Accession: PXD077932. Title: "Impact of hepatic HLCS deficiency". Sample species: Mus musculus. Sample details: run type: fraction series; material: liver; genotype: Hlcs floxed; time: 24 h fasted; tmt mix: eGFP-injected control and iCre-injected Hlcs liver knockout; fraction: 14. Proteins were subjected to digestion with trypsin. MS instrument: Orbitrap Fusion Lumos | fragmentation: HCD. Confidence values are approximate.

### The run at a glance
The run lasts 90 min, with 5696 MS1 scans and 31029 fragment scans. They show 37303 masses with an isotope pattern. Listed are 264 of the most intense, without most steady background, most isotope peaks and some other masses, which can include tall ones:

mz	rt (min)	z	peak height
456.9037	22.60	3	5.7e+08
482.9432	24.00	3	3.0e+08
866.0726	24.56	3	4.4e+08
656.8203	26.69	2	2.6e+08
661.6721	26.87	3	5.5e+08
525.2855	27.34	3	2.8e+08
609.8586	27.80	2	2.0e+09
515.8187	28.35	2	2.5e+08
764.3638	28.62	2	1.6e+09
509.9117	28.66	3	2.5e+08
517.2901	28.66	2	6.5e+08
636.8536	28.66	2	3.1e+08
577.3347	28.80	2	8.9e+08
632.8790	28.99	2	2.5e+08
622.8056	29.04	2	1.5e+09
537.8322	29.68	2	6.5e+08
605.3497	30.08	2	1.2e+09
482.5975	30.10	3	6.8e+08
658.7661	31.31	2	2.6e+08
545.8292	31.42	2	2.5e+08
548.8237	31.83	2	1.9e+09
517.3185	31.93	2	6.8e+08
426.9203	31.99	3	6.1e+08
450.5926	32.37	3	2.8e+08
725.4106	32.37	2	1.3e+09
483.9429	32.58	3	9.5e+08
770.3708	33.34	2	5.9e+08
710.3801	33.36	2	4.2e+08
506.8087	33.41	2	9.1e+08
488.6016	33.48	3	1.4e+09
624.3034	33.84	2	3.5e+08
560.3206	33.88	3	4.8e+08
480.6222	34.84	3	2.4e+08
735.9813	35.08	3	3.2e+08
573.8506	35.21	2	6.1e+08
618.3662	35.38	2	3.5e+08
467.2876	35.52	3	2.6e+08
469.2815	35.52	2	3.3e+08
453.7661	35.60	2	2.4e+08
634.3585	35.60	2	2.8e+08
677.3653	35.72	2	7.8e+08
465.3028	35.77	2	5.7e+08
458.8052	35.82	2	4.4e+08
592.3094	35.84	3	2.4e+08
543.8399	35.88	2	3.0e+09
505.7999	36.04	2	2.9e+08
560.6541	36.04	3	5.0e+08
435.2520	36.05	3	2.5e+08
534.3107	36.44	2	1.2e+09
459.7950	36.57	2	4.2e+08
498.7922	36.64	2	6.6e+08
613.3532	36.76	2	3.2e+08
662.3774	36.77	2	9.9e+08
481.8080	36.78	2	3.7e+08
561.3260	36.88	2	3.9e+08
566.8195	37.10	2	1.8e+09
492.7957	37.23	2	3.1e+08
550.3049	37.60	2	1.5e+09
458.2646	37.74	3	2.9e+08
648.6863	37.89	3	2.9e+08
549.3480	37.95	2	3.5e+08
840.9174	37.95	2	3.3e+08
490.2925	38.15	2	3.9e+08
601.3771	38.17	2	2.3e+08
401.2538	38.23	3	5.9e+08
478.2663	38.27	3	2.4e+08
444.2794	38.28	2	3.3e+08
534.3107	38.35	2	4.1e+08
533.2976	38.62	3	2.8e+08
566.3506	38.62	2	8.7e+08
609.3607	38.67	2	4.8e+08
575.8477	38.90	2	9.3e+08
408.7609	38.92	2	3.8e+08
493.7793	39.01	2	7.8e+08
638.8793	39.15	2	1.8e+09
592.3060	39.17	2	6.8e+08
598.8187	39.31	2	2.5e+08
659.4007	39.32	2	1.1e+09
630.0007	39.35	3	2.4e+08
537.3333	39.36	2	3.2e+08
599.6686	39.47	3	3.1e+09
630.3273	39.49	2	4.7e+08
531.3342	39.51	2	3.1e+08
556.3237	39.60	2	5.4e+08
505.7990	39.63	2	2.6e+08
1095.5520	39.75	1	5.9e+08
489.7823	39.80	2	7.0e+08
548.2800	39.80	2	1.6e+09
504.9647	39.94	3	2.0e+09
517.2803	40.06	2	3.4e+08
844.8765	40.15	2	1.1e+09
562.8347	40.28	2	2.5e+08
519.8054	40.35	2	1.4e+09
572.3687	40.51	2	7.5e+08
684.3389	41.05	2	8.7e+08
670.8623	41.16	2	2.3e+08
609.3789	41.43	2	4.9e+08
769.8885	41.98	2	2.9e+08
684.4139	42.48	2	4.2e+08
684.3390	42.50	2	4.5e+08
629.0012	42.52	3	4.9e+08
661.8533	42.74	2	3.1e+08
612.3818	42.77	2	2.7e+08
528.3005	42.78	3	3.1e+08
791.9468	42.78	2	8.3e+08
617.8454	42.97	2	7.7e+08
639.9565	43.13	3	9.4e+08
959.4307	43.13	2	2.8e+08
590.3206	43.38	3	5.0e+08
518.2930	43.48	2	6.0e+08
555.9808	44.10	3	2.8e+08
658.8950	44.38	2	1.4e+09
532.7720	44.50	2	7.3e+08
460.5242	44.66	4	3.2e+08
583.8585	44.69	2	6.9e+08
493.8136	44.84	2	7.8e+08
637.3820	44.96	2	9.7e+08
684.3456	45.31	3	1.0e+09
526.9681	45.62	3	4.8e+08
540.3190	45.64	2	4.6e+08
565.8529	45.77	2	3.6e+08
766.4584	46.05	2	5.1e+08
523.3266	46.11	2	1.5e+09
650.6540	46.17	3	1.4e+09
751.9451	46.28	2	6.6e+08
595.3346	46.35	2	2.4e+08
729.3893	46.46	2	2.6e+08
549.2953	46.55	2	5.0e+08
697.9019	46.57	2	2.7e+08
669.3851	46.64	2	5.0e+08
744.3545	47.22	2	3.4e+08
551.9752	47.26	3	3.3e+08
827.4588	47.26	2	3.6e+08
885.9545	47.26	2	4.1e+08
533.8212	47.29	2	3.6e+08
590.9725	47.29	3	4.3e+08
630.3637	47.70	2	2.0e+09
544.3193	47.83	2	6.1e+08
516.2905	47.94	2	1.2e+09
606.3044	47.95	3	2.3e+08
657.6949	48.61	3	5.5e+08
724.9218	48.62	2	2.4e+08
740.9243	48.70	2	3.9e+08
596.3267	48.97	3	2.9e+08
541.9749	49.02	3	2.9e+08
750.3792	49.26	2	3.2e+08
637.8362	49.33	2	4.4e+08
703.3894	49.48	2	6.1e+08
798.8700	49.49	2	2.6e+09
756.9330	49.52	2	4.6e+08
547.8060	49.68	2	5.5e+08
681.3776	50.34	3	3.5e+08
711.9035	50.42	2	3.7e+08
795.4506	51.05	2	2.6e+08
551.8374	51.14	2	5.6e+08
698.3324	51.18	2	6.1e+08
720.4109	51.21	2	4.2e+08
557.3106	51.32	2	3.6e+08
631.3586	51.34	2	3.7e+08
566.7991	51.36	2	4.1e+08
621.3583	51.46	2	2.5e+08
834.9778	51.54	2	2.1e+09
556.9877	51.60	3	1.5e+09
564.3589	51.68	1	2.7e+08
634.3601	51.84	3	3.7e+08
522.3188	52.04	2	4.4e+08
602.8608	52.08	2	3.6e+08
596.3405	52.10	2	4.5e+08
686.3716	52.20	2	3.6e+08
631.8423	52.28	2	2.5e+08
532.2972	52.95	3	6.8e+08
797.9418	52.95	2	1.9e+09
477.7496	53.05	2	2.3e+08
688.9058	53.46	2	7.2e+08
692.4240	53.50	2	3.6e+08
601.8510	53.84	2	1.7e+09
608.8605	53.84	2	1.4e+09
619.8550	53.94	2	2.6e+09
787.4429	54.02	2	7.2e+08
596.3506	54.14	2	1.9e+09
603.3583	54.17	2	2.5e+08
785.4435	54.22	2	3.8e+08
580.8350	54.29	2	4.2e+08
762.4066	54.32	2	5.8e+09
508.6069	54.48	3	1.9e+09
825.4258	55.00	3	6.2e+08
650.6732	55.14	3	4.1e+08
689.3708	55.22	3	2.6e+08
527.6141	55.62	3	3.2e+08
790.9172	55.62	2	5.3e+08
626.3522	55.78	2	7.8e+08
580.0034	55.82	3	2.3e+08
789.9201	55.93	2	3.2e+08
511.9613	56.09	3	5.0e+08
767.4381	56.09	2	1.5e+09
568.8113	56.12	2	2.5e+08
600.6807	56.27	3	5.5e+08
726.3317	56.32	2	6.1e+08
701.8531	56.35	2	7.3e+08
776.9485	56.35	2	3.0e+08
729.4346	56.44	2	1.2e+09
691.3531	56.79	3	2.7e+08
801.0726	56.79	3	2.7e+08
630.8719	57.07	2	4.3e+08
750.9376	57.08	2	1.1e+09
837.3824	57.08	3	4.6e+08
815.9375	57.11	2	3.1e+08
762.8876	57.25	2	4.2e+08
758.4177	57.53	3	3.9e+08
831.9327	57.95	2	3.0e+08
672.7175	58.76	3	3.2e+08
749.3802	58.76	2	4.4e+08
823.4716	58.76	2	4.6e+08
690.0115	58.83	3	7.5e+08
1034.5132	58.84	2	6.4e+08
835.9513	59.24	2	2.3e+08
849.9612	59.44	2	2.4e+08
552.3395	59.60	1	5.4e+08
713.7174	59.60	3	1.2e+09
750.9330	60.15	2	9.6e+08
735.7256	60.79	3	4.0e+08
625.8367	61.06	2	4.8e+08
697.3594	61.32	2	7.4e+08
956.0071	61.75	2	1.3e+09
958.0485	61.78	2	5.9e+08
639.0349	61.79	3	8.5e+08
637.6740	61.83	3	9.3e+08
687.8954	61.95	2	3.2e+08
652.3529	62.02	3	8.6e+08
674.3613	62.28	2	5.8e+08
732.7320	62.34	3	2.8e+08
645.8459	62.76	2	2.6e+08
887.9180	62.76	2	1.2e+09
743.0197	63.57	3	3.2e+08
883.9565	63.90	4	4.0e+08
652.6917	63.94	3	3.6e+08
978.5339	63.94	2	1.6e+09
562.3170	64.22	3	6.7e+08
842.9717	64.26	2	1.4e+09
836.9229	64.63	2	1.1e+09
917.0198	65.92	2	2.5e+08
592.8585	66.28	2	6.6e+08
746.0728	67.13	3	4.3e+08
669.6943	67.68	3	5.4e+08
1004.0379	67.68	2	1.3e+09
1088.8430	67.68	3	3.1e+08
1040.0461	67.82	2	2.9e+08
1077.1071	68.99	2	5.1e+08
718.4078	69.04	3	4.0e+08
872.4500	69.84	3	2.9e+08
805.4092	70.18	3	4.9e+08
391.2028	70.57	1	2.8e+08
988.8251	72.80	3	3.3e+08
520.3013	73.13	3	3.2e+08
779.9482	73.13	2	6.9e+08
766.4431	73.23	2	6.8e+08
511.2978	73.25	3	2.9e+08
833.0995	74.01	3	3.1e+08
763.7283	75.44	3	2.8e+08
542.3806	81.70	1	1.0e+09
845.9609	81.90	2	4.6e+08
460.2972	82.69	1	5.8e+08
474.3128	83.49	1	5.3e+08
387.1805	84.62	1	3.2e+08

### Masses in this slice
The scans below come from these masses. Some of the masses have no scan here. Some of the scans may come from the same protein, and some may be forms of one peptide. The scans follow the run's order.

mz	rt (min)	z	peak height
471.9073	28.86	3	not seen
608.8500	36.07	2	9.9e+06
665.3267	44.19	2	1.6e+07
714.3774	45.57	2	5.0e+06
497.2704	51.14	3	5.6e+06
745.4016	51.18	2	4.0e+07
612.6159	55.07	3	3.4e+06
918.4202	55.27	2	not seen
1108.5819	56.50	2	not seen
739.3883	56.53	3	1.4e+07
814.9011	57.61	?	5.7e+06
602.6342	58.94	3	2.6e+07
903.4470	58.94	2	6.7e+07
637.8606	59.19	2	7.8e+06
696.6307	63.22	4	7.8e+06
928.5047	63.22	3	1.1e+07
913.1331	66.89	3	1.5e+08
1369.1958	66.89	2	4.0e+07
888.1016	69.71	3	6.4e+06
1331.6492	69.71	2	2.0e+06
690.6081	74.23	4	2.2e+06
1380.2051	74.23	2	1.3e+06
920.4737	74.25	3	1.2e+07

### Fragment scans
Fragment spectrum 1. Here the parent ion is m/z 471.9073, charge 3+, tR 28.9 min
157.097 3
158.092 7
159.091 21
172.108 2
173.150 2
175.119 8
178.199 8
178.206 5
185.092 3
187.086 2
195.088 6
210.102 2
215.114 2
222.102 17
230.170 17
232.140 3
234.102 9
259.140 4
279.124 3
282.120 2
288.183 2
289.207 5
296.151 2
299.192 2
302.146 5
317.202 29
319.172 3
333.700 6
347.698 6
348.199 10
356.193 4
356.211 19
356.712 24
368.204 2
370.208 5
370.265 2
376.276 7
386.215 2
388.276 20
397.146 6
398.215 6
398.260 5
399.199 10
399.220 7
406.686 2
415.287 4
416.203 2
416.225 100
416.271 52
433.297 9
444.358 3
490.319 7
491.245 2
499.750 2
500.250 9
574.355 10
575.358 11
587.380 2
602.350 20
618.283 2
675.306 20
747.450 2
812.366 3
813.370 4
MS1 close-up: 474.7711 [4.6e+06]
Fragment matches: 157.097 internal PS-CO, 158.092 y1-NH3, 159.091 W immonium, 175.119 y1, 185.092 internal PS, 195.088 internal HG, 215.114 y2-NH3, 230.170 intact tag, 232.140 y2, 282.120 internal HGS, 289.207 a1, 302.146 y3-NH3, 317.202 b1, 319.172 y3, 370.208 b4++, 388.276 a2, 397.146 internal HGSD, 398.215 y4-H2O, 398.260 b2-H2O, 399.199 y4-NH3, 406.686 y8++, 416.225 y4, 416.271 b2, 499.750 b7++, 574.355 a3, 602.350 b3, 618.283 y6, 675.306 y7, 812.366 y8
Top candidate: [TMT6plex]-SVWHGSDPSGR - high

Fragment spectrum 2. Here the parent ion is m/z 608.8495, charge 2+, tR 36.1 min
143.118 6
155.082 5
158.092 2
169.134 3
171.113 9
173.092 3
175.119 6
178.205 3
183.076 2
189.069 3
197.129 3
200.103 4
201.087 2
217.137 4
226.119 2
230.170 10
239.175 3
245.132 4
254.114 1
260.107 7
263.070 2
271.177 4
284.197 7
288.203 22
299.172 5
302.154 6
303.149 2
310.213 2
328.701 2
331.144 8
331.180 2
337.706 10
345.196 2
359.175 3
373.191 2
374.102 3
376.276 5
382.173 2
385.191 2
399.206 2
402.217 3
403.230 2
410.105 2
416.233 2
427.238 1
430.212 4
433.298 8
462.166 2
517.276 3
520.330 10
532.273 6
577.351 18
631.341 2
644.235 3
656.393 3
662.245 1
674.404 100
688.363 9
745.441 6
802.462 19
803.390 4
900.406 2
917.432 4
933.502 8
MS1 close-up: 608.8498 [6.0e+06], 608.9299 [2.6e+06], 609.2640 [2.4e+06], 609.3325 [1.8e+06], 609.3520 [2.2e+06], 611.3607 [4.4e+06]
Fragment matches: 143.118 a2, 155.082 internal PG, 171.113 b2, 189.069 internal MG, 217.137 internal IM-CO, 226.119 internal GAP, 230.170 intact tag, 245.132 internal IM, 260.107 internal MGA, 284.197 b3, 302.154 internal IMG, 328.701 y5-H2O++, 337.706 y5++, 373.191 internal IMGA, 376.276 y1, 433.298 y2, 520.330 y3, 577.351 y4, 656.393 y5-H2O, 674.404 y5, 745.441 y6, 802.462 y7, 933.502 y8
Top candidate: AVIMGAPGSGK[TMT6plex] - high

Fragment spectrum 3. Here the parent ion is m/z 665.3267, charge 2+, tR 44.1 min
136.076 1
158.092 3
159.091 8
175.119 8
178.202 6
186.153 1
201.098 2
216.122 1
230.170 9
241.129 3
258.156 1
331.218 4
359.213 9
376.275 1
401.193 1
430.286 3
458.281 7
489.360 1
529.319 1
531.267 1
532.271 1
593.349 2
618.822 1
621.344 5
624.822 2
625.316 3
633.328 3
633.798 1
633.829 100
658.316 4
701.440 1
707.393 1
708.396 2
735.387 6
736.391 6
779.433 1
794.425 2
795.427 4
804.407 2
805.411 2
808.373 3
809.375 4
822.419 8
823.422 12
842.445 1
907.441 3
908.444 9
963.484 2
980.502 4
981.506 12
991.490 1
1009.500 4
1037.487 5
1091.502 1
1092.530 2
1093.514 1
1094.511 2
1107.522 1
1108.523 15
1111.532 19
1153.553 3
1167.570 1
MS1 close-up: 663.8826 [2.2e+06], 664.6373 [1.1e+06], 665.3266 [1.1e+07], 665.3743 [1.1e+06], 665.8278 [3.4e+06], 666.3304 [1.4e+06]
Fragment matches: 136.076 Y immonium, 158.092 y1-NH3, 159.091 W immonium, 175.119 y1, 230.170 intact tag, 258.156 y2-CH4SO, 331.218 a1, 359.213 b1, 430.286 a2, 458.281 b2, 531.267 y4-CH4SO, 593.349 a3, 621.344 b3, 633.328 p-CH4SO++, 707.393 a4, 735.387 b4, 794.425 a5, 804.407 b5-H2O, 808.373 y6-CH4SO, 822.419 b5, 907.441 y7-CH4SO
Top candidate: [TMT6plex]-EVYNSWM[Oxidation]R - high

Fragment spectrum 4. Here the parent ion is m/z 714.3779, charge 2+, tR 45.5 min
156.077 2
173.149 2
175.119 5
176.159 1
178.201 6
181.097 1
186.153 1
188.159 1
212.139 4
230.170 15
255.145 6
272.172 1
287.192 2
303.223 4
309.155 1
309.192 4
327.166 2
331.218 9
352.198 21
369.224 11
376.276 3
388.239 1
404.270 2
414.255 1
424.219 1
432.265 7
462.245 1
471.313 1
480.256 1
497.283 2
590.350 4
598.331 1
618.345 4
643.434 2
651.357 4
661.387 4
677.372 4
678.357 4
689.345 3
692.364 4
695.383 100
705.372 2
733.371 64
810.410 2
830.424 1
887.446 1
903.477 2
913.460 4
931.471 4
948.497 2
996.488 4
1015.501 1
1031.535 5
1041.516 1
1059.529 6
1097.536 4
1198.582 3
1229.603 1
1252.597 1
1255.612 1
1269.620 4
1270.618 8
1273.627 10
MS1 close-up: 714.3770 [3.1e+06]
Fragment matches: 175.119 y1, 230.170 intact tag, 255.145 y2-NH3, 272.172 y2, 303.223 a1, 309.155 internal PTQ-H2O, 327.166 internal PTQ, 331.218 b1, 352.198 y3-NH3, 369.224 y3, 404.270 a2, 414.255 b2-H2O, 424.219 internal PTQP, 432.265 b2, 480.256 y4-NH3, 497.283 y4, 590.350 a3, 598.331 y5, 618.345 b3, 677.372 y6-H2O, 678.357 y6-NH3, 695.383 y6, 705.372 p-H2O++, 733.371 b4, 810.410 y7, 830.424 b5, 903.477 a6, 913.460 b6-H2O, 931.471 b6, 996.488 y8, 1031.535 a7, 1041.516 b7-H2O, 1059.529 b7, 1097.536 y9
Top candidate: [TMT6plex]-TTWDPTQPPR - high

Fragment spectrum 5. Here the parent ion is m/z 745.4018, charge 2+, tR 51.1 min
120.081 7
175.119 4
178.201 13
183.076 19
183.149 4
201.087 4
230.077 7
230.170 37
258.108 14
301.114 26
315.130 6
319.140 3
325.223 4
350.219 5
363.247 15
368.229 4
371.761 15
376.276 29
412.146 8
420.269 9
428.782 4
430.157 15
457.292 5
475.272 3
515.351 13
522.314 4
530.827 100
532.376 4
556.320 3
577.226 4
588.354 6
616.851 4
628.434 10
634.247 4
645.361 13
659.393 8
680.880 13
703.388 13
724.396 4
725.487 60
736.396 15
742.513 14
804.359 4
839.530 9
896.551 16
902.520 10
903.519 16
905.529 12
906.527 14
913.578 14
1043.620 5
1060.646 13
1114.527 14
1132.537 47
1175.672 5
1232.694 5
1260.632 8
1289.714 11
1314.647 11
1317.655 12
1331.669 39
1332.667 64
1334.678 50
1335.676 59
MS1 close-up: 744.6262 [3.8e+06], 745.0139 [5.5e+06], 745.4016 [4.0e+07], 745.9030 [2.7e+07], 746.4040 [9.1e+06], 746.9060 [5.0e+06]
Fragment matches: 120.081 F immonium, 183.076 b2-H2O, 201.087 b2, 230.077 internal GGD, 230.170 intact tag, 258.108 b3, 301.114 internal AGGD, 315.130 b4, 319.140 internal FGN, 376.276 y1, 412.146 b5-H2O, 430.157 b5, 457.292 y6++, 515.351 y2-NH3, 522.314 y7-NH3++, 530.827 y7++, 532.376 y2, 577.226 b6, 616.851 y9++, 628.434 y3-NH3, 634.247 b7, 645.361 y10++, 680.880 y11++, 725.487 y4-NH3, 736.396 p-H2O++, 742.513 y4, 839.530 y5-NH3, 896.551 y6-NH3, 913.578 y6, 1043.620 y7-NH3, 1060.646 y7, 1114.527 b11, 1175.672 y8, 1232.694 y9, 1289.714 y10
Top candidate: [Acetyl]-SAGGDFGNPLRK[TMT6plex] - high

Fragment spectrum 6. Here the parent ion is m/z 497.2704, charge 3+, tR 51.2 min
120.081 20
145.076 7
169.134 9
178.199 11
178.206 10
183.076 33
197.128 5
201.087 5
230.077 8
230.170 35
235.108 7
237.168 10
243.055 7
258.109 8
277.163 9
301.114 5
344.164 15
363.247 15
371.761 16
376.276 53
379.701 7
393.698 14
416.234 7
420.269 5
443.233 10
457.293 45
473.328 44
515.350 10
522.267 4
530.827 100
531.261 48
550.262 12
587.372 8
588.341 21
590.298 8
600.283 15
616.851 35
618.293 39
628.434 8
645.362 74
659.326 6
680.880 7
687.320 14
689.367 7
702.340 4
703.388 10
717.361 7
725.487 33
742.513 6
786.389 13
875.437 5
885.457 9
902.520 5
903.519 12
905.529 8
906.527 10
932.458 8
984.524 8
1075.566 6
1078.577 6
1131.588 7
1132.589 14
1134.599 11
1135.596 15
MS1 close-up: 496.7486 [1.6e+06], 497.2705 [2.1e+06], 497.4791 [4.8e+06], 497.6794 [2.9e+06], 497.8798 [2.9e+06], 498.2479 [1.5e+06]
The same neutral mass as scan 5, in a different charge state and at about the same time. Shared peaks include scan 5's b3, y1, y4, y6++, y7++, y9++, y10++ and y11++.
Fragment matches: 120.081 F immonium, 183.076 b2-H2O, 201.087 b2, 230.077 internal GGD, 230.170 intact tag, 258.109 b3, 301.114 internal AGGD, 363.247 y4-NH3++, 371.761 y4++, 376.276 y1, 420.269 y5-NH3++, 457.293 y6++, 515.350 y2-NH3, 530.827 y7++, 588.341 y8++, 616.851 y9++, 628.434 y3-NH3, 645.362 y10++, 680.880 y11++, 725.487 y4-NH3, 742.513 y4
Top candidate: [Acetyl]-SAGGDFGNPLRK[TMT6plex] - high

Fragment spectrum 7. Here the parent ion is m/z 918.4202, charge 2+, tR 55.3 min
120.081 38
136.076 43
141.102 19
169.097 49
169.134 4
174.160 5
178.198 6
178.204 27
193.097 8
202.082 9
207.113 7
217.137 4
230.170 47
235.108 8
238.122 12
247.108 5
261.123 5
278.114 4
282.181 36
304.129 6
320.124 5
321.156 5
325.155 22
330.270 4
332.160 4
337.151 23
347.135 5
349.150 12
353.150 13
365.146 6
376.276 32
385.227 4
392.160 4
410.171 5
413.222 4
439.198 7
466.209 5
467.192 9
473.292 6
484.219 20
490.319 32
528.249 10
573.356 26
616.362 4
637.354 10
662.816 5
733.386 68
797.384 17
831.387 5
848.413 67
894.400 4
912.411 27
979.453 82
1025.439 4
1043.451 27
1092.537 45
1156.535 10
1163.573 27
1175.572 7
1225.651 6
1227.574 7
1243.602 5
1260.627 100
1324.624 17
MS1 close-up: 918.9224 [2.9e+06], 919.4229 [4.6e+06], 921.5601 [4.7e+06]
Fragment matches: 120.081 F immonium, 136.076 Y immonium, 202.082 internal SGG, 207.113 a2, 230.170 intact tag, 235.108 b2, 278.114 internal GGY, 282.181 internal PAL, 321.156 a4, 332.160 internal YPA, 349.150 b4, 365.146 internal SGGY, 376.276 y1, 413.222 internal PALM, 473.292 y2-NH3, 490.319 y2, 528.249 internal PALMD, 573.356 y3-CH4SO, 637.354 y3, 662.816 y9++, 733.386 y4-CH4SO, 797.384 y4, 848.413 y5-CH4SO, 894.400 y5-H2O, 912.411 y5, 979.453 y6-CH4SO, 1025.439 y6-H2O, 1043.451 y6, 1092.537 y7-CH4SO, 1156.535 y7, 1163.573 y8-CH4SO, 1227.574 y8, 1260.627 y9-CH4SO, 1324.624 y9
Top candidate: FSGGYPALMDC[Carbamidomethyl]M[Oxidation]NK[TMT6plex] - high

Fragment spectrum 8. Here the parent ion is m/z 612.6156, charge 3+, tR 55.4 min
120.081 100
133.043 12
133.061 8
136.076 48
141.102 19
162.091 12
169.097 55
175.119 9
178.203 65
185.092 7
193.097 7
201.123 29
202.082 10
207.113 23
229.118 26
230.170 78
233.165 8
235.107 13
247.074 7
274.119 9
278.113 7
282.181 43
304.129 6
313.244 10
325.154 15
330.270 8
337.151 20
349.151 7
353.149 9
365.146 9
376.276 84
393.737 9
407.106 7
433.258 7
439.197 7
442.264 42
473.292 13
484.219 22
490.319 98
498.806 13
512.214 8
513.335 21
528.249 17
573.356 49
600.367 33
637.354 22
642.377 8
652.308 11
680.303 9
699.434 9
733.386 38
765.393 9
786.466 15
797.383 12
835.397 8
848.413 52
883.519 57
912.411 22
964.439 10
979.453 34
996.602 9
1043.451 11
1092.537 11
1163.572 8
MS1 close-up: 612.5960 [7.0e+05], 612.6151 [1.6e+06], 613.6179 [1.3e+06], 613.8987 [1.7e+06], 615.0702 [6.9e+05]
The same neutral mass as scan 7, in a different charge state and at about the same time. Recurring here: scan 7's b2, b4, y1, y2, y3, y4, y5 and y6.
Fragment matches: 120.081 F immonium, 133.043 C(cam) immonium, 136.076 Y immonium, 202.082 internal SGG, 207.113 a2, 230.170 intact tag, 235.107 b2, 274.119 b3-H2O, 278.113 internal GGY, 282.181 internal PAL, 349.151 b4, 365.146 internal SGGY, 376.276 y1, 407.106 internal MDC[Carbamidomethyl], 473.292 y2-NH3, 484.219 a5, 490.319 y2, 512.214 b5, 528.249 internal PALMD, 573.356 y3-CH4SO, 637.354 y3, 652.308 a7, 680.303 b7, 733.386 y4-CH4SO, 797.383 y4, 848.413 y5-CH4SO, 912.411 y5, 979.453 y6-CH4SO, 1043.451 y6, 1092.537 y7-CH4SO, 1163.572 y8-CH4SO
Top candidate: FSGGYPALMDC[Carbamidomethyl]M[Oxidation]NK[TMT6plex] - high

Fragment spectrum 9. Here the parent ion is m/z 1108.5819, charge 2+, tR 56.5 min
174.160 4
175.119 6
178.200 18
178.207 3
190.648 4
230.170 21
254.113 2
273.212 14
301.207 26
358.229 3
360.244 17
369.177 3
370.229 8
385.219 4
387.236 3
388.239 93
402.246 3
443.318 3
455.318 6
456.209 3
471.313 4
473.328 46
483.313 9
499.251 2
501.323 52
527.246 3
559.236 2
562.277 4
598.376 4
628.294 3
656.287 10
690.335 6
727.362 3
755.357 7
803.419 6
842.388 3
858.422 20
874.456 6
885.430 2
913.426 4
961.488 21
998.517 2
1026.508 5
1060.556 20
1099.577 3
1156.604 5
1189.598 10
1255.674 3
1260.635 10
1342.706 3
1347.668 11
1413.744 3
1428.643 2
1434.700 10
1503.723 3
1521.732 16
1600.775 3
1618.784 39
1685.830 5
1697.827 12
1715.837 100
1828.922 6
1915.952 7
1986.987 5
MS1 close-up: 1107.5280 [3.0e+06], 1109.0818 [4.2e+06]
Fragment matches: 175.119 y1, 230.170 intact tag, 273.212 a1, 301.207 b1, 360.244 a2, 369.177 internal PPSS, 370.229 b2-H2O, 385.219 y3-NH3, 388.239 b2, 402.246 y3, 456.209 internal PPSSS, 473.328 a3, 483.313 b3-H2O, 501.323 b3, 527.246 internal PPSSSA, 559.236 internal PSSSAE, 562.277 y4, 598.376 b4, 690.335 y5, 803.419 y6, 858.422 y16++, 874.456 y7, 961.488 y8, 1060.556 y9, 1099.577 p-H2O++, 1156.604 b10, 1189.598 y10, 1255.674 b11, 1260.635 y11, 1342.706 b12, 1347.668 y12, 1413.744 b13, 1434.700 y13, 1503.723 y14-H2O, 1521.732 y14, 1600.775 y15-H2O, 1618.784 y15, 1697.827 y16-H2O, 1715.837 y16, 1828.922 y17, 1915.952 y18
Top candidate: [TMT6plex]-ASLPPSSSAEVSAIQC[Carbamidomethyl]NIR - high

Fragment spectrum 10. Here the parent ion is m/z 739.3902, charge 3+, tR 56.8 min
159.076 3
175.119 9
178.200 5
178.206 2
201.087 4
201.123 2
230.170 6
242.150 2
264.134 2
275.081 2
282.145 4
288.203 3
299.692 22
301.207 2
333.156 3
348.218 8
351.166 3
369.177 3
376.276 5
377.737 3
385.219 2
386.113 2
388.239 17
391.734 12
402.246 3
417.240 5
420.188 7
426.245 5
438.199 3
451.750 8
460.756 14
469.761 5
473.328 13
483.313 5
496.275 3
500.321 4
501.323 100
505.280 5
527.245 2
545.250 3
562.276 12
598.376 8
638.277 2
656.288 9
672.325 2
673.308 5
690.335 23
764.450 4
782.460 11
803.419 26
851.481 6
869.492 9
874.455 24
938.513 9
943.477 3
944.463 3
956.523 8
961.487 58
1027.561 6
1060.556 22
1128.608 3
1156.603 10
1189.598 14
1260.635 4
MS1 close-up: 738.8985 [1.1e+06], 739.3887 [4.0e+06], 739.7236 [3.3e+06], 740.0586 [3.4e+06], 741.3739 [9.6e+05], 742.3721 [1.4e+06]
The same neutral mass as scan 9, in a different charge state and at about the same time. Recurring here: that scan's y4, y5, y6, y7, y8, y9, y10 and y11.
Fragment matches: 159.076 internal SA, 175.119 y1, 201.087 internal AE, 201.123 internal SL, 230.170 intact tag, 242.150 internal IQ, 264.134 internal PPS-H2O, 275.081 internal C[Carbamidomethyl]N, 282.145 internal PPS, 288.203 y2, 301.207 b1, 369.177 internal PPSS, 385.219 y3-NH3, 388.239 b2, 402.246 y3, 473.328 a3, 483.313 b3-H2O, 501.323 b3, 527.245 internal PPSSSA, 545.250 y4-NH3, 562.276 y4, 598.376 b4, 673.308 y5-NH3, 690.335 y5, 764.450 b6-H2O, 782.460 b6, 803.419 y6, 851.481 b7-H2O, 869.492 b7, 874.455 y7, 938.513 b8-H2O, 943.477 y8-H2O, 944.463 y8-NH3, 956.523 b8, 961.487 y8, 1027.561 b9, 1060.556 y9, 1128.608 a10, 1156.603 b10, 1189.598 y10, 1260.635 y11
Top candidate: [TMT6plex]-ASLPPSSSAEVSAIQC[Carbamidomethyl]NIR - high

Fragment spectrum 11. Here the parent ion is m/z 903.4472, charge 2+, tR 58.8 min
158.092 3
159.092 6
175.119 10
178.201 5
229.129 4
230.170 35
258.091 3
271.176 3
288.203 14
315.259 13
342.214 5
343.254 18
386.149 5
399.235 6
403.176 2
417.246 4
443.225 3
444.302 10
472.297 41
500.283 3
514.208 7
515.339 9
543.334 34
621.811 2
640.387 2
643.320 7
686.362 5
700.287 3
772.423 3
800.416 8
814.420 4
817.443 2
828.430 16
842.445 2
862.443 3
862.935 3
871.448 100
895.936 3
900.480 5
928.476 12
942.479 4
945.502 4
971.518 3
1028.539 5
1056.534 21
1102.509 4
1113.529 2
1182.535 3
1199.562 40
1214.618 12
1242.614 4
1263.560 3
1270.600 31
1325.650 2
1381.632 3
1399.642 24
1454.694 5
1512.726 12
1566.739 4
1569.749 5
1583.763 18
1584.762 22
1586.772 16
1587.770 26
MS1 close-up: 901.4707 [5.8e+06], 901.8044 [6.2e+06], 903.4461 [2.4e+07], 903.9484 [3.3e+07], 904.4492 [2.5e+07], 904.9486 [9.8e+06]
Fragment matches: 158.092 y1-NH3, 159.092 W immonium, 175.119 y1, 230.170 intact tag, 271.176 y2-NH3, 288.203 y2, 315.259 a1, 343.254 b1, 386.149 internal PC[Carbamidomethyl]Q, 399.235 y3-H2O, 417.246 y3, 444.302 a2, 472.297 b2, 500.283 y4-CH4SO, 514.208 internal PC[Carbamidomethyl]QQ, 515.339 a3, 543.334 b3, 640.387 b4, 686.362 y5-CH4SO, 700.287 internal PC[Carbamidomethyl]QQW, 772.423 a5, 800.416 b5, 814.420 y6-CH4SO, 871.448 p-CH4SO++, 900.480 a6, 928.476 b6, 942.479 y7-CH4SO, 1028.539 a7, 1056.534 b7, 1102.509 y8-CH4SO, 1199.562 y9-CH4SO, 1214.618 a8, 1242.614 b8, 1263.560 y9, 1270.600 y10-CH4SO, 1325.650 b9-CH4SO, 1399.642 y11-CH4SO, 1454.694 b10-CH4SO
Top candidate: [TMT6plex]-LEAPC[Carbamidomethyl]QQWM[Oxidation]ELR - high

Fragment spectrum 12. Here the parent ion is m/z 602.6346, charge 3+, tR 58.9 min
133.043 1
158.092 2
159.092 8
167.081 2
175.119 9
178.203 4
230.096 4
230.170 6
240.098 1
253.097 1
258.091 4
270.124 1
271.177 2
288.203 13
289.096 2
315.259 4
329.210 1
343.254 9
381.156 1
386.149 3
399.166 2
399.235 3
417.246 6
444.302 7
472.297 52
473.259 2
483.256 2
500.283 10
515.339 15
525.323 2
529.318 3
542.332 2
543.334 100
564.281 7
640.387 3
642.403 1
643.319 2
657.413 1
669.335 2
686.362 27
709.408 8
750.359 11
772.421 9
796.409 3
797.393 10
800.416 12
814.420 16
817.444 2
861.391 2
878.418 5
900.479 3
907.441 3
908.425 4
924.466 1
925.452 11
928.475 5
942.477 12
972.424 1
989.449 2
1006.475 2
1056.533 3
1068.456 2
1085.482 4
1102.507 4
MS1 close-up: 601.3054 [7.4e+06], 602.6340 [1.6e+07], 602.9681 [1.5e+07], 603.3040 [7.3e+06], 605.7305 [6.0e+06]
The same neutral mass as scan 11, in a different charge state and at about the same time. Recurring here: scan 11's b3, b4, b5, b6, b7, y1, y2 and y3.
Fragment matches: 133.043 C(cam) immonium, 158.092 y1-NH3, 159.092 W immonium, 175.119 y1, 230.096 internal PC[Carbamidomethyl]-CO, 230.170 intact tag, 258.091 internal PC[Carbamidomethyl], 271.177 y2-NH3, 288.203 y2, 289.096 internal C[Carbamidomethyl]Q, 315.259 a1, 343.254 b1, 386.149 internal PC[Carbamidomethyl]Q, 399.235 y3-H2O, 417.246 y3, 444.302 a2, 472.297 b2, 500.283 y4-CH4SO, 515.339 a3, 525.323 b3-H2O, 543.334 b3, 564.281 y4, 640.387 b4, 686.362 y5-CH4SO, 750.359 y5, 772.421 a5, 800.416 b5, 814.420 y6-CH4SO, 861.391 y6-NH3, 878.418 y6, 900.479 a6, 928.475 b6, 942.477 y7-CH4SO, 989.449 y7-NH3, 1006.475 y7, 1056.533 b7, 1102.507 y8-CH4SO
Top candidate: [TMT6plex]-LEAPC[Carbamidomethyl]QQWM[Oxidation]ELR - high

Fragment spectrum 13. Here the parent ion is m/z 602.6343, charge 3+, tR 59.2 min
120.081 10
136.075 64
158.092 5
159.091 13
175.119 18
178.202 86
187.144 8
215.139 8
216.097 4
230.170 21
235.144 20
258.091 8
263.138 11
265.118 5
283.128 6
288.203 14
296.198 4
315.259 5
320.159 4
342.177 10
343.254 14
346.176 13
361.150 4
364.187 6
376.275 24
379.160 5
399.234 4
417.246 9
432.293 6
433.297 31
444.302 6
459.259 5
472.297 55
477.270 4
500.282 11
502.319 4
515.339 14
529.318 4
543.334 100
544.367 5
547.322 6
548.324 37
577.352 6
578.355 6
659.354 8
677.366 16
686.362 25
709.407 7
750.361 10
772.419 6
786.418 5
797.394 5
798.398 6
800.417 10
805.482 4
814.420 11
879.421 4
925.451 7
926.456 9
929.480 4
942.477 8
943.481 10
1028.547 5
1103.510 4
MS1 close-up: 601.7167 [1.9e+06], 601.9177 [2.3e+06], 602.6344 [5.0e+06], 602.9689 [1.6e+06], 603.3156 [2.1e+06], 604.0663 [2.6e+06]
The same precursor as scan 12 and at about the same time. The peaks in common include that scan's b1, b2, b3, b5, y1, y2, y3 and y5.
Fragment matches: 158.092 y1-NH3, 159.091 W immonium, 175.119 y1, 230.170 intact tag, 288.203 y2, 315.259 a1, 343.254 b1, 399.234 y3-H2O, 417.246 y3, 444.302 a2, 472.297 b2, 500.282 y4-CH4SO, 515.339 a3, 543.334 b3, 686.362 y5-CH4SO, 750.361 y5, 772.419 a5, 800.417 b5, 814.420 y6-CH4SO, 942.477 y7-CH4SO
Top candidate: [TMT6plex]-LEAPC[Carbamidomethyl]QQWM[Oxidation]ELR - high

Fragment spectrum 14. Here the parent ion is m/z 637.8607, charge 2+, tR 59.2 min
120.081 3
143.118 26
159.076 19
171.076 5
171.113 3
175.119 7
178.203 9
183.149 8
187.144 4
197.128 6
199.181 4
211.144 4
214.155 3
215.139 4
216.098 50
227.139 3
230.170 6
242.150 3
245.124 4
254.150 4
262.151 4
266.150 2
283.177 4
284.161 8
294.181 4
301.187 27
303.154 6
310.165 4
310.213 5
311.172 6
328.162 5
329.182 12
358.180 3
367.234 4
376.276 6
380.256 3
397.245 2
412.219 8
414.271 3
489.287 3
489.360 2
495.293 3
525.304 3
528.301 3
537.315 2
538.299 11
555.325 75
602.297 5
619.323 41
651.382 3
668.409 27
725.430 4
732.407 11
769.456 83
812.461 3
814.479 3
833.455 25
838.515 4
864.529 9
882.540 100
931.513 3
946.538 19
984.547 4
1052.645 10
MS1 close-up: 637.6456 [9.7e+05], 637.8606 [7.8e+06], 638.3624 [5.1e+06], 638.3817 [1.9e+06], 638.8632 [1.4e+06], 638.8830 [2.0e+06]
Fragment matches: 159.076 b2, 175.119 y1, 216.098 b3, 242.150 internal AGI, 245.124 y2-NH3, 262.151 y2, 301.187 a4, 311.172 b4-H2O, 329.182 b4, 358.180 internal PIM[Oxidation], 525.304 b6-H2O, 555.325 y5-CH4SO, 602.297 y5-NH3, 619.323 y5, 668.409 y6-CH4SO, 732.407 y6, 769.456 y7-CH4SO, 833.455 y7, 882.540 y8-CH4SO, 946.538 y8, 1052.645 y10-CH4SO
Top candidate: SAGILTLPIM[Oxidation]SR - high

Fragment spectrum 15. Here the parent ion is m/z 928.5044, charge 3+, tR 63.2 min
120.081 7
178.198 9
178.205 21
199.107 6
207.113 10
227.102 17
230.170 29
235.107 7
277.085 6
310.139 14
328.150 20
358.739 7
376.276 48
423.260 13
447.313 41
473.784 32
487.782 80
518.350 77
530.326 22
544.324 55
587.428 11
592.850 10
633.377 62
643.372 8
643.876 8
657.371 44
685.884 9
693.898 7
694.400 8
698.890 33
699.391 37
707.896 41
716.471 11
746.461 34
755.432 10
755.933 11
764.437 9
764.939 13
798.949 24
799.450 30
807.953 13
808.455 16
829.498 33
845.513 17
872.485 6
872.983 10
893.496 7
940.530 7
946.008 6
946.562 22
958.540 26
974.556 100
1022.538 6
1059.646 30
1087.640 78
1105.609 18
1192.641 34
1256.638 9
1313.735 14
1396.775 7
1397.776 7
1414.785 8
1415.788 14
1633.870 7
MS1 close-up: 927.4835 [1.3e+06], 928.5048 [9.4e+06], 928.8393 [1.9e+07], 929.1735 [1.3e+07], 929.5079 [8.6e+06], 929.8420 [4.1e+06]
Fragment matches: 120.081 F immonium, 199.107 internal PE-CO, 207.113 internal SF-CO, 227.102 internal PE, 230.170 intact tag, 235.107 internal SF, 277.085 internal EM[Oxidation], 310.139 internal PET-H2O, 328.150 internal PET, 358.739 b2++, 376.276 y1, 423.260 b3++, 447.313 y2, 487.782 b4++, 518.350 y3, 544.324 b5++, 587.428 b1, 592.850 b6++, 633.377 y4, 657.371 b7++, 698.890 b8-H2O++, 699.391 b8-H2O++ isotope, 707.896 b8++, 716.471 b2, 746.461 y5, 755.432 b9-H2O++, 755.933 b9-H2O++ isotope, 764.437 b9++, 764.939 b9++ isotope, 798.949 b10-H2O++, 799.450 b10-H2O++ isotope, 807.953 b10++, 808.455 b10++ isotope, 829.498 y6-CH4SO, 845.513 b3, 872.485 b11-H2O++, 872.983 b11-H2O++ isotope, 893.496 y6, 946.008 b12++, 946.562 a4, 958.540 y7-CH4SO, 974.556 b4, 1022.538 y7, 1059.646 a5, 1087.640 b5, 1105.609 y8-CH4SO, 1192.641 y9-CH4SO, 1256.638 y9, 1313.735 b7, 1396.775 b8-H2O, 1397.776 b8-H2O isotope, 1414.785 b8, 1415.788 b8 isotope
Top candidate: [TMT6plex]-K[TMT6plex]EEEIPETISFEM[Oxidation]LDAAK[TMT6plex] - high

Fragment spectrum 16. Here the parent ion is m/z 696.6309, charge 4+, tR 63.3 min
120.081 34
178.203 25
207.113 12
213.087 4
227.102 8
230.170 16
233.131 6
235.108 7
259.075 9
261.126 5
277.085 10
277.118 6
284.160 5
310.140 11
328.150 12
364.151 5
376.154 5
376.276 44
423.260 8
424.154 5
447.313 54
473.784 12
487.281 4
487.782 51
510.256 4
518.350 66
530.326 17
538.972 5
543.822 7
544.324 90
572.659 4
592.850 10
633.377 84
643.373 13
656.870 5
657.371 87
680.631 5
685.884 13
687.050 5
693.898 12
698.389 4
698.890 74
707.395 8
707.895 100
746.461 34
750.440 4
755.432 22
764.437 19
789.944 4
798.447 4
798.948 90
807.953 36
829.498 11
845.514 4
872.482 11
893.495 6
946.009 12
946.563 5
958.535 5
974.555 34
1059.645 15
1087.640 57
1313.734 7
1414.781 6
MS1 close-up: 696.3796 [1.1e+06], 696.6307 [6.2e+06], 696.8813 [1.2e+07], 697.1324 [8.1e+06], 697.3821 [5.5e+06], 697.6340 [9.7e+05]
The same neutral mass as scan 15, at another charge and at about the same time. Shared peaks include scan 15's b10++, b12++, y1, y2, y3, y4, y5 and y6.
Fragment matches: 120.081 F immonium, 207.113 internal SF-CO, 227.102 internal PE, 230.170 intact tag, 233.131 internal M[Oxidation]L-CO, 235.108 internal SF, 259.075 internal EM[Oxidation]-H2O, 261.126 internal M[Oxidation]L, 277.085 internal EM[Oxidation], 277.118 internal FE, 310.140 internal PET-H2O, 328.150 internal PET, 364.151 internal SFE, 376.154 internal M[Oxidation]LD, 376.276 y1, 423.260 b3++, 424.154 internal FEM[Oxidation], 447.313 y2, 487.782 b4++, 518.350 y3, 544.324 b5++, 592.850 b6++, 633.377 y4, 657.371 b7++, 680.631 p-CH4SO++++, 698.890 b8-H2O++, 707.895 b8++, 746.461 y5, 755.432 b9-H2O++, 764.437 b9++, 798.948 b10-H2O++, 807.953 b10++, 829.498 y6-CH4SO, 845.514 b3, 872.482 b11-H2O++, 893.495 y6, 946.009 b12++, 946.563 a4, 958.535 y7-CH4SO, 974.555 b4, 1059.645 a5, 1087.640 b5, 1313.734 b7, 1414.781 b8
Top candidate: [TMT6plex]-K[TMT6plex]EEEIPETISFEM[Oxidation]LDAAK[TMT6plex] - high

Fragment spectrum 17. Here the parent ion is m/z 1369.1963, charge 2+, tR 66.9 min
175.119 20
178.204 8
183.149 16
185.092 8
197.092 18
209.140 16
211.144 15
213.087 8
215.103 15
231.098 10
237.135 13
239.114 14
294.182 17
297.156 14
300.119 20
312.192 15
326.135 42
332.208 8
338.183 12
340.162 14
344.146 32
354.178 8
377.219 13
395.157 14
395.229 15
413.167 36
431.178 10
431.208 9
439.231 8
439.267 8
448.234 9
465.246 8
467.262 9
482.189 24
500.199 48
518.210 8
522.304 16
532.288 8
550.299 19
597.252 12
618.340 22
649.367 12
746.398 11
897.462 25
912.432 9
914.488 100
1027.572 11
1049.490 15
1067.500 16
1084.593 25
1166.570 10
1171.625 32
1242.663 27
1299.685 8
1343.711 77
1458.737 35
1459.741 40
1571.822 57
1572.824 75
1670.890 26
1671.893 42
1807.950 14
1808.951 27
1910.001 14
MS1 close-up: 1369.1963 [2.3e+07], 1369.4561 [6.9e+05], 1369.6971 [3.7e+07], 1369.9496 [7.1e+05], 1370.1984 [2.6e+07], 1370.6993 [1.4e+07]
Fragment matches: 175.119 y1, 183.149 internal PL-CO, 185.092 internal SP, 197.092 b2-H2O, 209.140 internal HV-CO, 211.144 internal PL, 213.087 internal TE-H2O, 215.103 b2, 231.098 internal TE, 237.135 internal HV, 239.114 internal TH, 294.182 internal PLT-H2O, 297.156 internal PAQ, 312.192 internal PLT, 326.135 b3-H2O, 338.183 internal THV, 340.162 internal TTH, 344.146 b3, 354.178 internal PAQG, 413.167 b4-H2O, 431.178 b4, 431.208 y3-NH3, 439.231 internal TTHV, 448.234 y3, 465.246 internal HVLD, 467.262 internal PAQGL, 500.199 b5-H2O, 518.210 b5, 550.299 internal PLTTH, 597.252 b6-H2O, 618.340 y5, 649.367 internal PLTTHV, 746.398 y6, 897.462 y8-NH3, 912.432 b9-H2O, 914.488 y8, 1027.572 y9, 1049.490 b10-H2O, 1067.500 b10, 1084.593 y10, 1166.570 b11, 1171.625 y11, 1242.663 y12, 1343.711 y13, 1458.737 y14, 1459.741 y14 isotope, 1571.822 y15, 1572.824 y15 isotope, 1670.890 y16, 1671.893 y16 isotope, 1807.950 y17, 1808.951 y17 isotope
Top candidate: [Acetyl]-ATESSPLTTHVLDTASGLPAQGLC[Carbamidomethyl]LR - high

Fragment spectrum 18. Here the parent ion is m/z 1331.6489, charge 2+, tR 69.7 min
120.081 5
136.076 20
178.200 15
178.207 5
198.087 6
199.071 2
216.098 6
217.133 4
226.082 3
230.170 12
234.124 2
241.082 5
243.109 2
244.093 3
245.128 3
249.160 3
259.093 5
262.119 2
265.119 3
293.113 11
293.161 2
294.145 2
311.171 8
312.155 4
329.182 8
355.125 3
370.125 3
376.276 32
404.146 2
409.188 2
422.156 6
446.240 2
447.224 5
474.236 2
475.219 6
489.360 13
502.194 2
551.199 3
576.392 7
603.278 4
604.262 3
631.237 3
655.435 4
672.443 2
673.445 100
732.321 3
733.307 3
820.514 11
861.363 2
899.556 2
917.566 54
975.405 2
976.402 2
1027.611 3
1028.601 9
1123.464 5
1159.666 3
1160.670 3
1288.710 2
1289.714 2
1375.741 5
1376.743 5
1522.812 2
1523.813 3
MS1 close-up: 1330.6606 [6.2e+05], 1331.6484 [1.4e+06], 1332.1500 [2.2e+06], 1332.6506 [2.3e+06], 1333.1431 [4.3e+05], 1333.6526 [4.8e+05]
Fragment matches: 120.081 F immonium, 136.076 Y immonium, 198.087 b2-H2O, 199.071 b2-NH3, 216.098 b2, 217.133 internal PF-CO, 226.082 internal EN-H2O, 230.170 intact tag, 234.124 internal NF-CO, 241.082 internal EE-H2O, 243.109 internal NQ, 244.093 internal EN, 245.128 internal PF, 259.093 internal EE, 262.119 internal NF, 265.119 internal YE-CO, 293.113 internal YE, 311.171 b3-H2O, 312.155 b3-NH3, 329.182 b3, 376.276 y1, 404.146 internal YEE-H2O, 409.188 internal NFF, 422.156 internal YEE, 474.236 b4-H2O, 475.219 b4-NH3, 489.360 y2, 551.199 internal YEEE, 576.392 y3, 603.278 b5-H2O, 604.262 b5-NH3, 655.435 y4-H2O, 673.445 y4, 732.321 b6-H2O, 733.307 b6-NH3, 820.514 y5, 861.363 b7-H2O, 899.556 y6-H2O, 917.566 y6, 975.405 b8-H2O, 1027.611 y7-H2O, 1028.601 y7-NH3, 1123.464 b9-NH3, 1159.666 y8, 1160.670 y8 isotope, 1288.710 y9, 1289.714 y9 isotope, 1375.741 y10, 1376.743 y10 isotope, 1522.812 y11, 1523.813 y11 isotope
Top candidate: QSLYEEENFFSENQPFPSLK[TMT6plex] - high

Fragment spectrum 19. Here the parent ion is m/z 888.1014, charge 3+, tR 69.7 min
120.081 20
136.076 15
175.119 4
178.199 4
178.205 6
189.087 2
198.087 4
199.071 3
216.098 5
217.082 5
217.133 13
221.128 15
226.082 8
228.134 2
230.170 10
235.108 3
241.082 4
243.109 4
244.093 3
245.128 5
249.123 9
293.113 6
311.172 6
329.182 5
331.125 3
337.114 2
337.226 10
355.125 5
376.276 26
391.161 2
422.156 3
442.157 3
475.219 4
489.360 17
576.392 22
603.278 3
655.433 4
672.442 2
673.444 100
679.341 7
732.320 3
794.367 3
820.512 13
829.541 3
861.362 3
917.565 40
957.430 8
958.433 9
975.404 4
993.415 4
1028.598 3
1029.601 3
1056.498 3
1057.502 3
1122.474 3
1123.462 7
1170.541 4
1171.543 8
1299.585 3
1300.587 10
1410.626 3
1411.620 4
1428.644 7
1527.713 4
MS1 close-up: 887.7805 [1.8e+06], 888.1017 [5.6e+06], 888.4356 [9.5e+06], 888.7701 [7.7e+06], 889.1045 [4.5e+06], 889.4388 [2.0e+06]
Same neutral mass as scan 18, in a different charge state and at about the same time. The peaks in common include that scan's b2, b3, y1, y2, y3, y4, y5 and y6.
Fragment matches: 120.081 F immonium, 136.076 Y immonium, 189.087 internal SE-CO, 198.087 b2-H2O, 199.071 b2-NH3, 216.098 b2, 217.082 internal SE, 217.133 internal PF-CO, 226.082 internal EN-H2O, 230.170 intact tag, 235.108 internal FS, 243.109 internal NQ, 244.093 internal EN, 245.128 internal PF, 293.113 internal YE, 311.172 b3-H2O, 329.182 b3, 331.125 internal SEN, 337.226 y4++, 376.276 y1, 391.161 internal ENF, 422.156 internal YEE, 475.219 b4-NH3, 489.360 y2, 576.392 y3, 603.278 b5-H2O, 655.433 y4-H2O, 673.444 y4, 732.320 b6-H2O, 820.512 y5, 861.362 b7-H2O, 917.565 y6, 975.404 b8-H2O, 993.415 b8, 1028.598 y7-NH3, 1029.601 y7-NH3 isotope, 1122.474 b9-H2O, 1123.462 b9-NH3
Top candidate: QSLYEEENFFSENQPFPSLK[TMT6plex] - fairly high

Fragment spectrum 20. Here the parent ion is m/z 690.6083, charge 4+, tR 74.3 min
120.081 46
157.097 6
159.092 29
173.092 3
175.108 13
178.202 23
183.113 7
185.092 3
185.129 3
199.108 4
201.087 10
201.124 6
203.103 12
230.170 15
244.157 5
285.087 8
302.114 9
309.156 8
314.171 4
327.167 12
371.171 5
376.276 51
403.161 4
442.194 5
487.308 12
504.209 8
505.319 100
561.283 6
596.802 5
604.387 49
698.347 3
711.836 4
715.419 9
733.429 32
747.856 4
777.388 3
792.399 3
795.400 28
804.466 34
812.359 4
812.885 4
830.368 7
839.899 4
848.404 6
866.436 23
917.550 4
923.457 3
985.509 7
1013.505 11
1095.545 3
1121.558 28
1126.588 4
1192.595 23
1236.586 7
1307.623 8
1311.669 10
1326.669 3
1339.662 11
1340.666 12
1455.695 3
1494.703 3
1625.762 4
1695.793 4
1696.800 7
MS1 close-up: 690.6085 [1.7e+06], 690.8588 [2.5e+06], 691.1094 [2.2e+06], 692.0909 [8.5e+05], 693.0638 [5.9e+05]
Fragment matches: 120.081 F immonium, 159.092 W immonium, 173.092 internal AE-CO, 175.108 a2, 185.092 b2-H2O, 185.129 internal LA, 199.108 internal PT, 201.087 internal AE, 203.103 b2, 230.170 intact tag, 244.157 y2-H2O++, 302.114 internal WD, 309.156 internal PTQ-H2O, 314.171 internal LAE, 327.167 internal PTQ, 371.171 b3-H2O, 376.276 y1, 403.161 internal TWD, 442.194 internal DPTQ, 487.308 y2-H2O, 504.209 b4, 505.319 y2, 604.387 y3, 698.347 internal PRDLTD, 715.419 y4-H2O, 733.429 y4, 804.466 y5, 812.359 b7-H2O, 812.885 b14++, 830.368 b7, 848.404 b15++, 917.550 y6, 1695.793 b15, 1696.800 b15 isotope
Top candidate: TTWDPTQPPRDLTDAFLAEVEK[TMT6plex] - high

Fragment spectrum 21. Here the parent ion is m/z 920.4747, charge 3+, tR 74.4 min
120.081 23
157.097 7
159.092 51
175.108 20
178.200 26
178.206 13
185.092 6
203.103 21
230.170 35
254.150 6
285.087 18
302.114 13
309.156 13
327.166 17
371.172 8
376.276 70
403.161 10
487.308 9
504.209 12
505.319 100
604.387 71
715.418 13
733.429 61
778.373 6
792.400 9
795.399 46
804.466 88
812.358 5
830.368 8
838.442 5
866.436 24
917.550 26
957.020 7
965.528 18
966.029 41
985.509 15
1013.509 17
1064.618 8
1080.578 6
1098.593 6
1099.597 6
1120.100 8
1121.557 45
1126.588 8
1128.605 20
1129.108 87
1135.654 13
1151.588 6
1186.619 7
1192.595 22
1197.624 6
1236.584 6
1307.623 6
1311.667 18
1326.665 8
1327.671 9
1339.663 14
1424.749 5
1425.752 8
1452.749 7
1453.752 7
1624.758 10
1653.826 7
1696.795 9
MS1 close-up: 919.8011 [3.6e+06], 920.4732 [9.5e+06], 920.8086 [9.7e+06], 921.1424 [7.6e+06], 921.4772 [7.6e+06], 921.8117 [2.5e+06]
Same neutral mass as scan 20, in a different charge state and at about the same time. Recurring here: scan 20's b4, b7, y1, y2, y3, y4, y5 and y6.
Fragment matches: 120.081 F immonium, 159.092 W immonium, 175.108 a2, 185.092 b2-H2O, 203.103 b2, 230.170 intact tag, 302.114 internal WD, 309.156 internal PTQ-H2O, 327.166 internal PTQ, 371.172 b3-H2O, 376.276 y1, 403.161 internal TWD, 487.308 y2-H2O, 504.209 b4, 505.319 y2, 604.387 y3, 715.418 y4-H2O, 733.429 y4, 804.466 y5, 812.358 b7-H2O, 830.368 b7, 917.550 y6, 957.020 y15-NH3++, 965.528 y15++, 1064.618 y7, 1120.100 y18-NH3++, 1128.605 y18++, 1135.654 y8, 1624.758 b14
Top candidate: TTWDPTQPPRDLTDAFLAEVEK[TMT6plex] - high

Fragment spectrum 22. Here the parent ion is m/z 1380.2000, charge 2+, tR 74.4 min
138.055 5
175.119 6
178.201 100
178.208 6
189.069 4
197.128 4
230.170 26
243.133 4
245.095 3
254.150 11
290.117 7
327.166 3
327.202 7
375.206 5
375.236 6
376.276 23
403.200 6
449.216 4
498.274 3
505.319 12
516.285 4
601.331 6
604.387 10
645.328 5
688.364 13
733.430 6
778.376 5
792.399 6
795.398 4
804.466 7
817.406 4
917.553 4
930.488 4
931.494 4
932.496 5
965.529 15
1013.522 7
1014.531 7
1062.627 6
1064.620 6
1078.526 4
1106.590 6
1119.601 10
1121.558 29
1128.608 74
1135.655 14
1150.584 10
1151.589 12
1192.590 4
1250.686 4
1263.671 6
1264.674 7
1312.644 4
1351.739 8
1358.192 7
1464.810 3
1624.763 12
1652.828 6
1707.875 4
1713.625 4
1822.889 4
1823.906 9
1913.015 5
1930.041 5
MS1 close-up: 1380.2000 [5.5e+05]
The same neutral mass as scan 21, in a different charge state and at about the same time. Shared peaks include that scan's y3, y4, y5, y6, y7, y8, y15++ and y18++.
Fragment matches: 230.170 intact tag, 327.166 internal PTQ, 376.276 y1, 505.319 y2, 604.387 y3, 733.430 y4, 804.466 y5, 917.553 y6, 965.529 y15++, 1064.620 y7, 1078.526 b19++, 1119.601 y18-H2O++, 1128.608 y18++, 1135.655 y8, 1250.686 y9, 1351.739 y10, 1464.810 y11, 1624.763 b14, 1913.015 y15-NH3, 1930.041 y15
Top candidate: TTWDPTQPPRDLTDAFLAEVEK[TMT6plex] - fairly high

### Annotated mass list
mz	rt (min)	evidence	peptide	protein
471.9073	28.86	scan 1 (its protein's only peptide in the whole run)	[TMT6plex]-SVWHGSDPSGR	Col18a1 (rests on one peptide)
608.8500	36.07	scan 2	AVIMGAPGSGK[TMT6plex]	Ak3
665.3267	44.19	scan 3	[TMT6plex]-EVYNSWM[Oxidation]R	Pecr
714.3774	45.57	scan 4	[TMT6plex]-TTWDPTQPPR	Cyp2d22
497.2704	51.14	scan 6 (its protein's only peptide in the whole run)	[Acetyl]-SAGGDFGNPLRK[TMT6plex]	Rab6a (or a close relative) (rests on one peptide)
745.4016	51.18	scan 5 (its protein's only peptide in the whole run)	[Acetyl]-SAGGDFGNPLRK[TMT6plex]	Rab6a (or a close relative) (rests on one peptide)
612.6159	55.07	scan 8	FSGGYPALMDC[Carbamidomethyl]M[Oxidation]NK[TMT6plex]	Nipsnap1
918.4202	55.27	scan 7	FSGGYPALMDC[Carbamidomethyl]M[Oxidation]NK[TMT6plex]	Nipsnap1
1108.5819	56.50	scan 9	[TMT6plex]-ASLPPSSSAEVSAIQC[Carbamidomethyl]NIR	Pecr
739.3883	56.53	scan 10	[TMT6plex]-ASLPPSSSAEVSAIQC[Carbamidomethyl]NIR	Pecr
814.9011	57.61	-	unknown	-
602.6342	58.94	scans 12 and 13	[TMT6plex]-LEAPC[Carbamidomethyl]QQWM[Oxidation]ELR	Urah
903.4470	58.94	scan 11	[TMT6plex]-LEAPC[Carbamidomethyl]QQWM[Oxidation]ELR	Urah
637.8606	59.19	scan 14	SAGILTLPIM[Oxidation]SR	Gpcpd1
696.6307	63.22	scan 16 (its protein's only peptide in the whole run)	[TMT6plex]-K[TMT6plex]EEEIPETISFEM[Oxidation]LDAAK[TMT6plex]	Fam162a (rests on one peptide)
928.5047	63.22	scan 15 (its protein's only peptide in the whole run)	[TMT6plex]-K[TMT6plex]EEEIPETISFEM[Oxidation]LDAAK[TMT6plex]	Fam162a (rests on one peptide)
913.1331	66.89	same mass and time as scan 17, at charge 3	[Acetyl]-ATESSPLTTHVLDTASGLPAQGLC[Carbamidomethyl]LR	Urah
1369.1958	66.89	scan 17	[Acetyl]-ATESSPLTTHVLDTASGLPAQGLC[Carbamidomethyl]LR	Urah
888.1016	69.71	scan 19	QSLYEEENFFSENQPFPSLK[TMT6plex]	Gpcpd1
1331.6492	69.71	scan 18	QSLYEEENFFSENQPFPSLK[TMT6plex]	Gpcpd1
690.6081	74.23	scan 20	TTWDPTQPPRDLTDAFLAEVEK[TMT6plex]	Cyp2d22
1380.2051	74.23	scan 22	TTWDPTQPPRDLTDAFLAEVEK[TMT6plex]	Cyp2d22
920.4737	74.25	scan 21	TTWDPTQPPRDLTDAFLAEVEK[TMT6plex]	Cyp2d22

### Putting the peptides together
- Scans 3, 9 and 10: 2 peptides of Peroxisomal trans-2-enoyl-CoA reductase (Pecr, Q99MZ7). These scans cover residues 64-82 and 141-148 of its 303 residues.
- Scans 4, 20, 21 and 22: 2 peptides of Cytochrome P450 (Cyp2d22, Q9JKY7). These scans cover residues 263-284 of its 500 residues.
- Scans 11, 12, 13 and 17: 2 peptides of 5-hydroxyisourate hydrolase (Urah, Q9CRB3). These scans cover residues 2-27 and 31-42 of its 118 residues.
- Scans 14, 18 and 19: 2 peptides of Glycerophosphocholine phosphodiesterase GPCPD1 (Gpcpd1, Q8C0L9). These scans cover residues 271-282 and 426-445 of its 675 residues.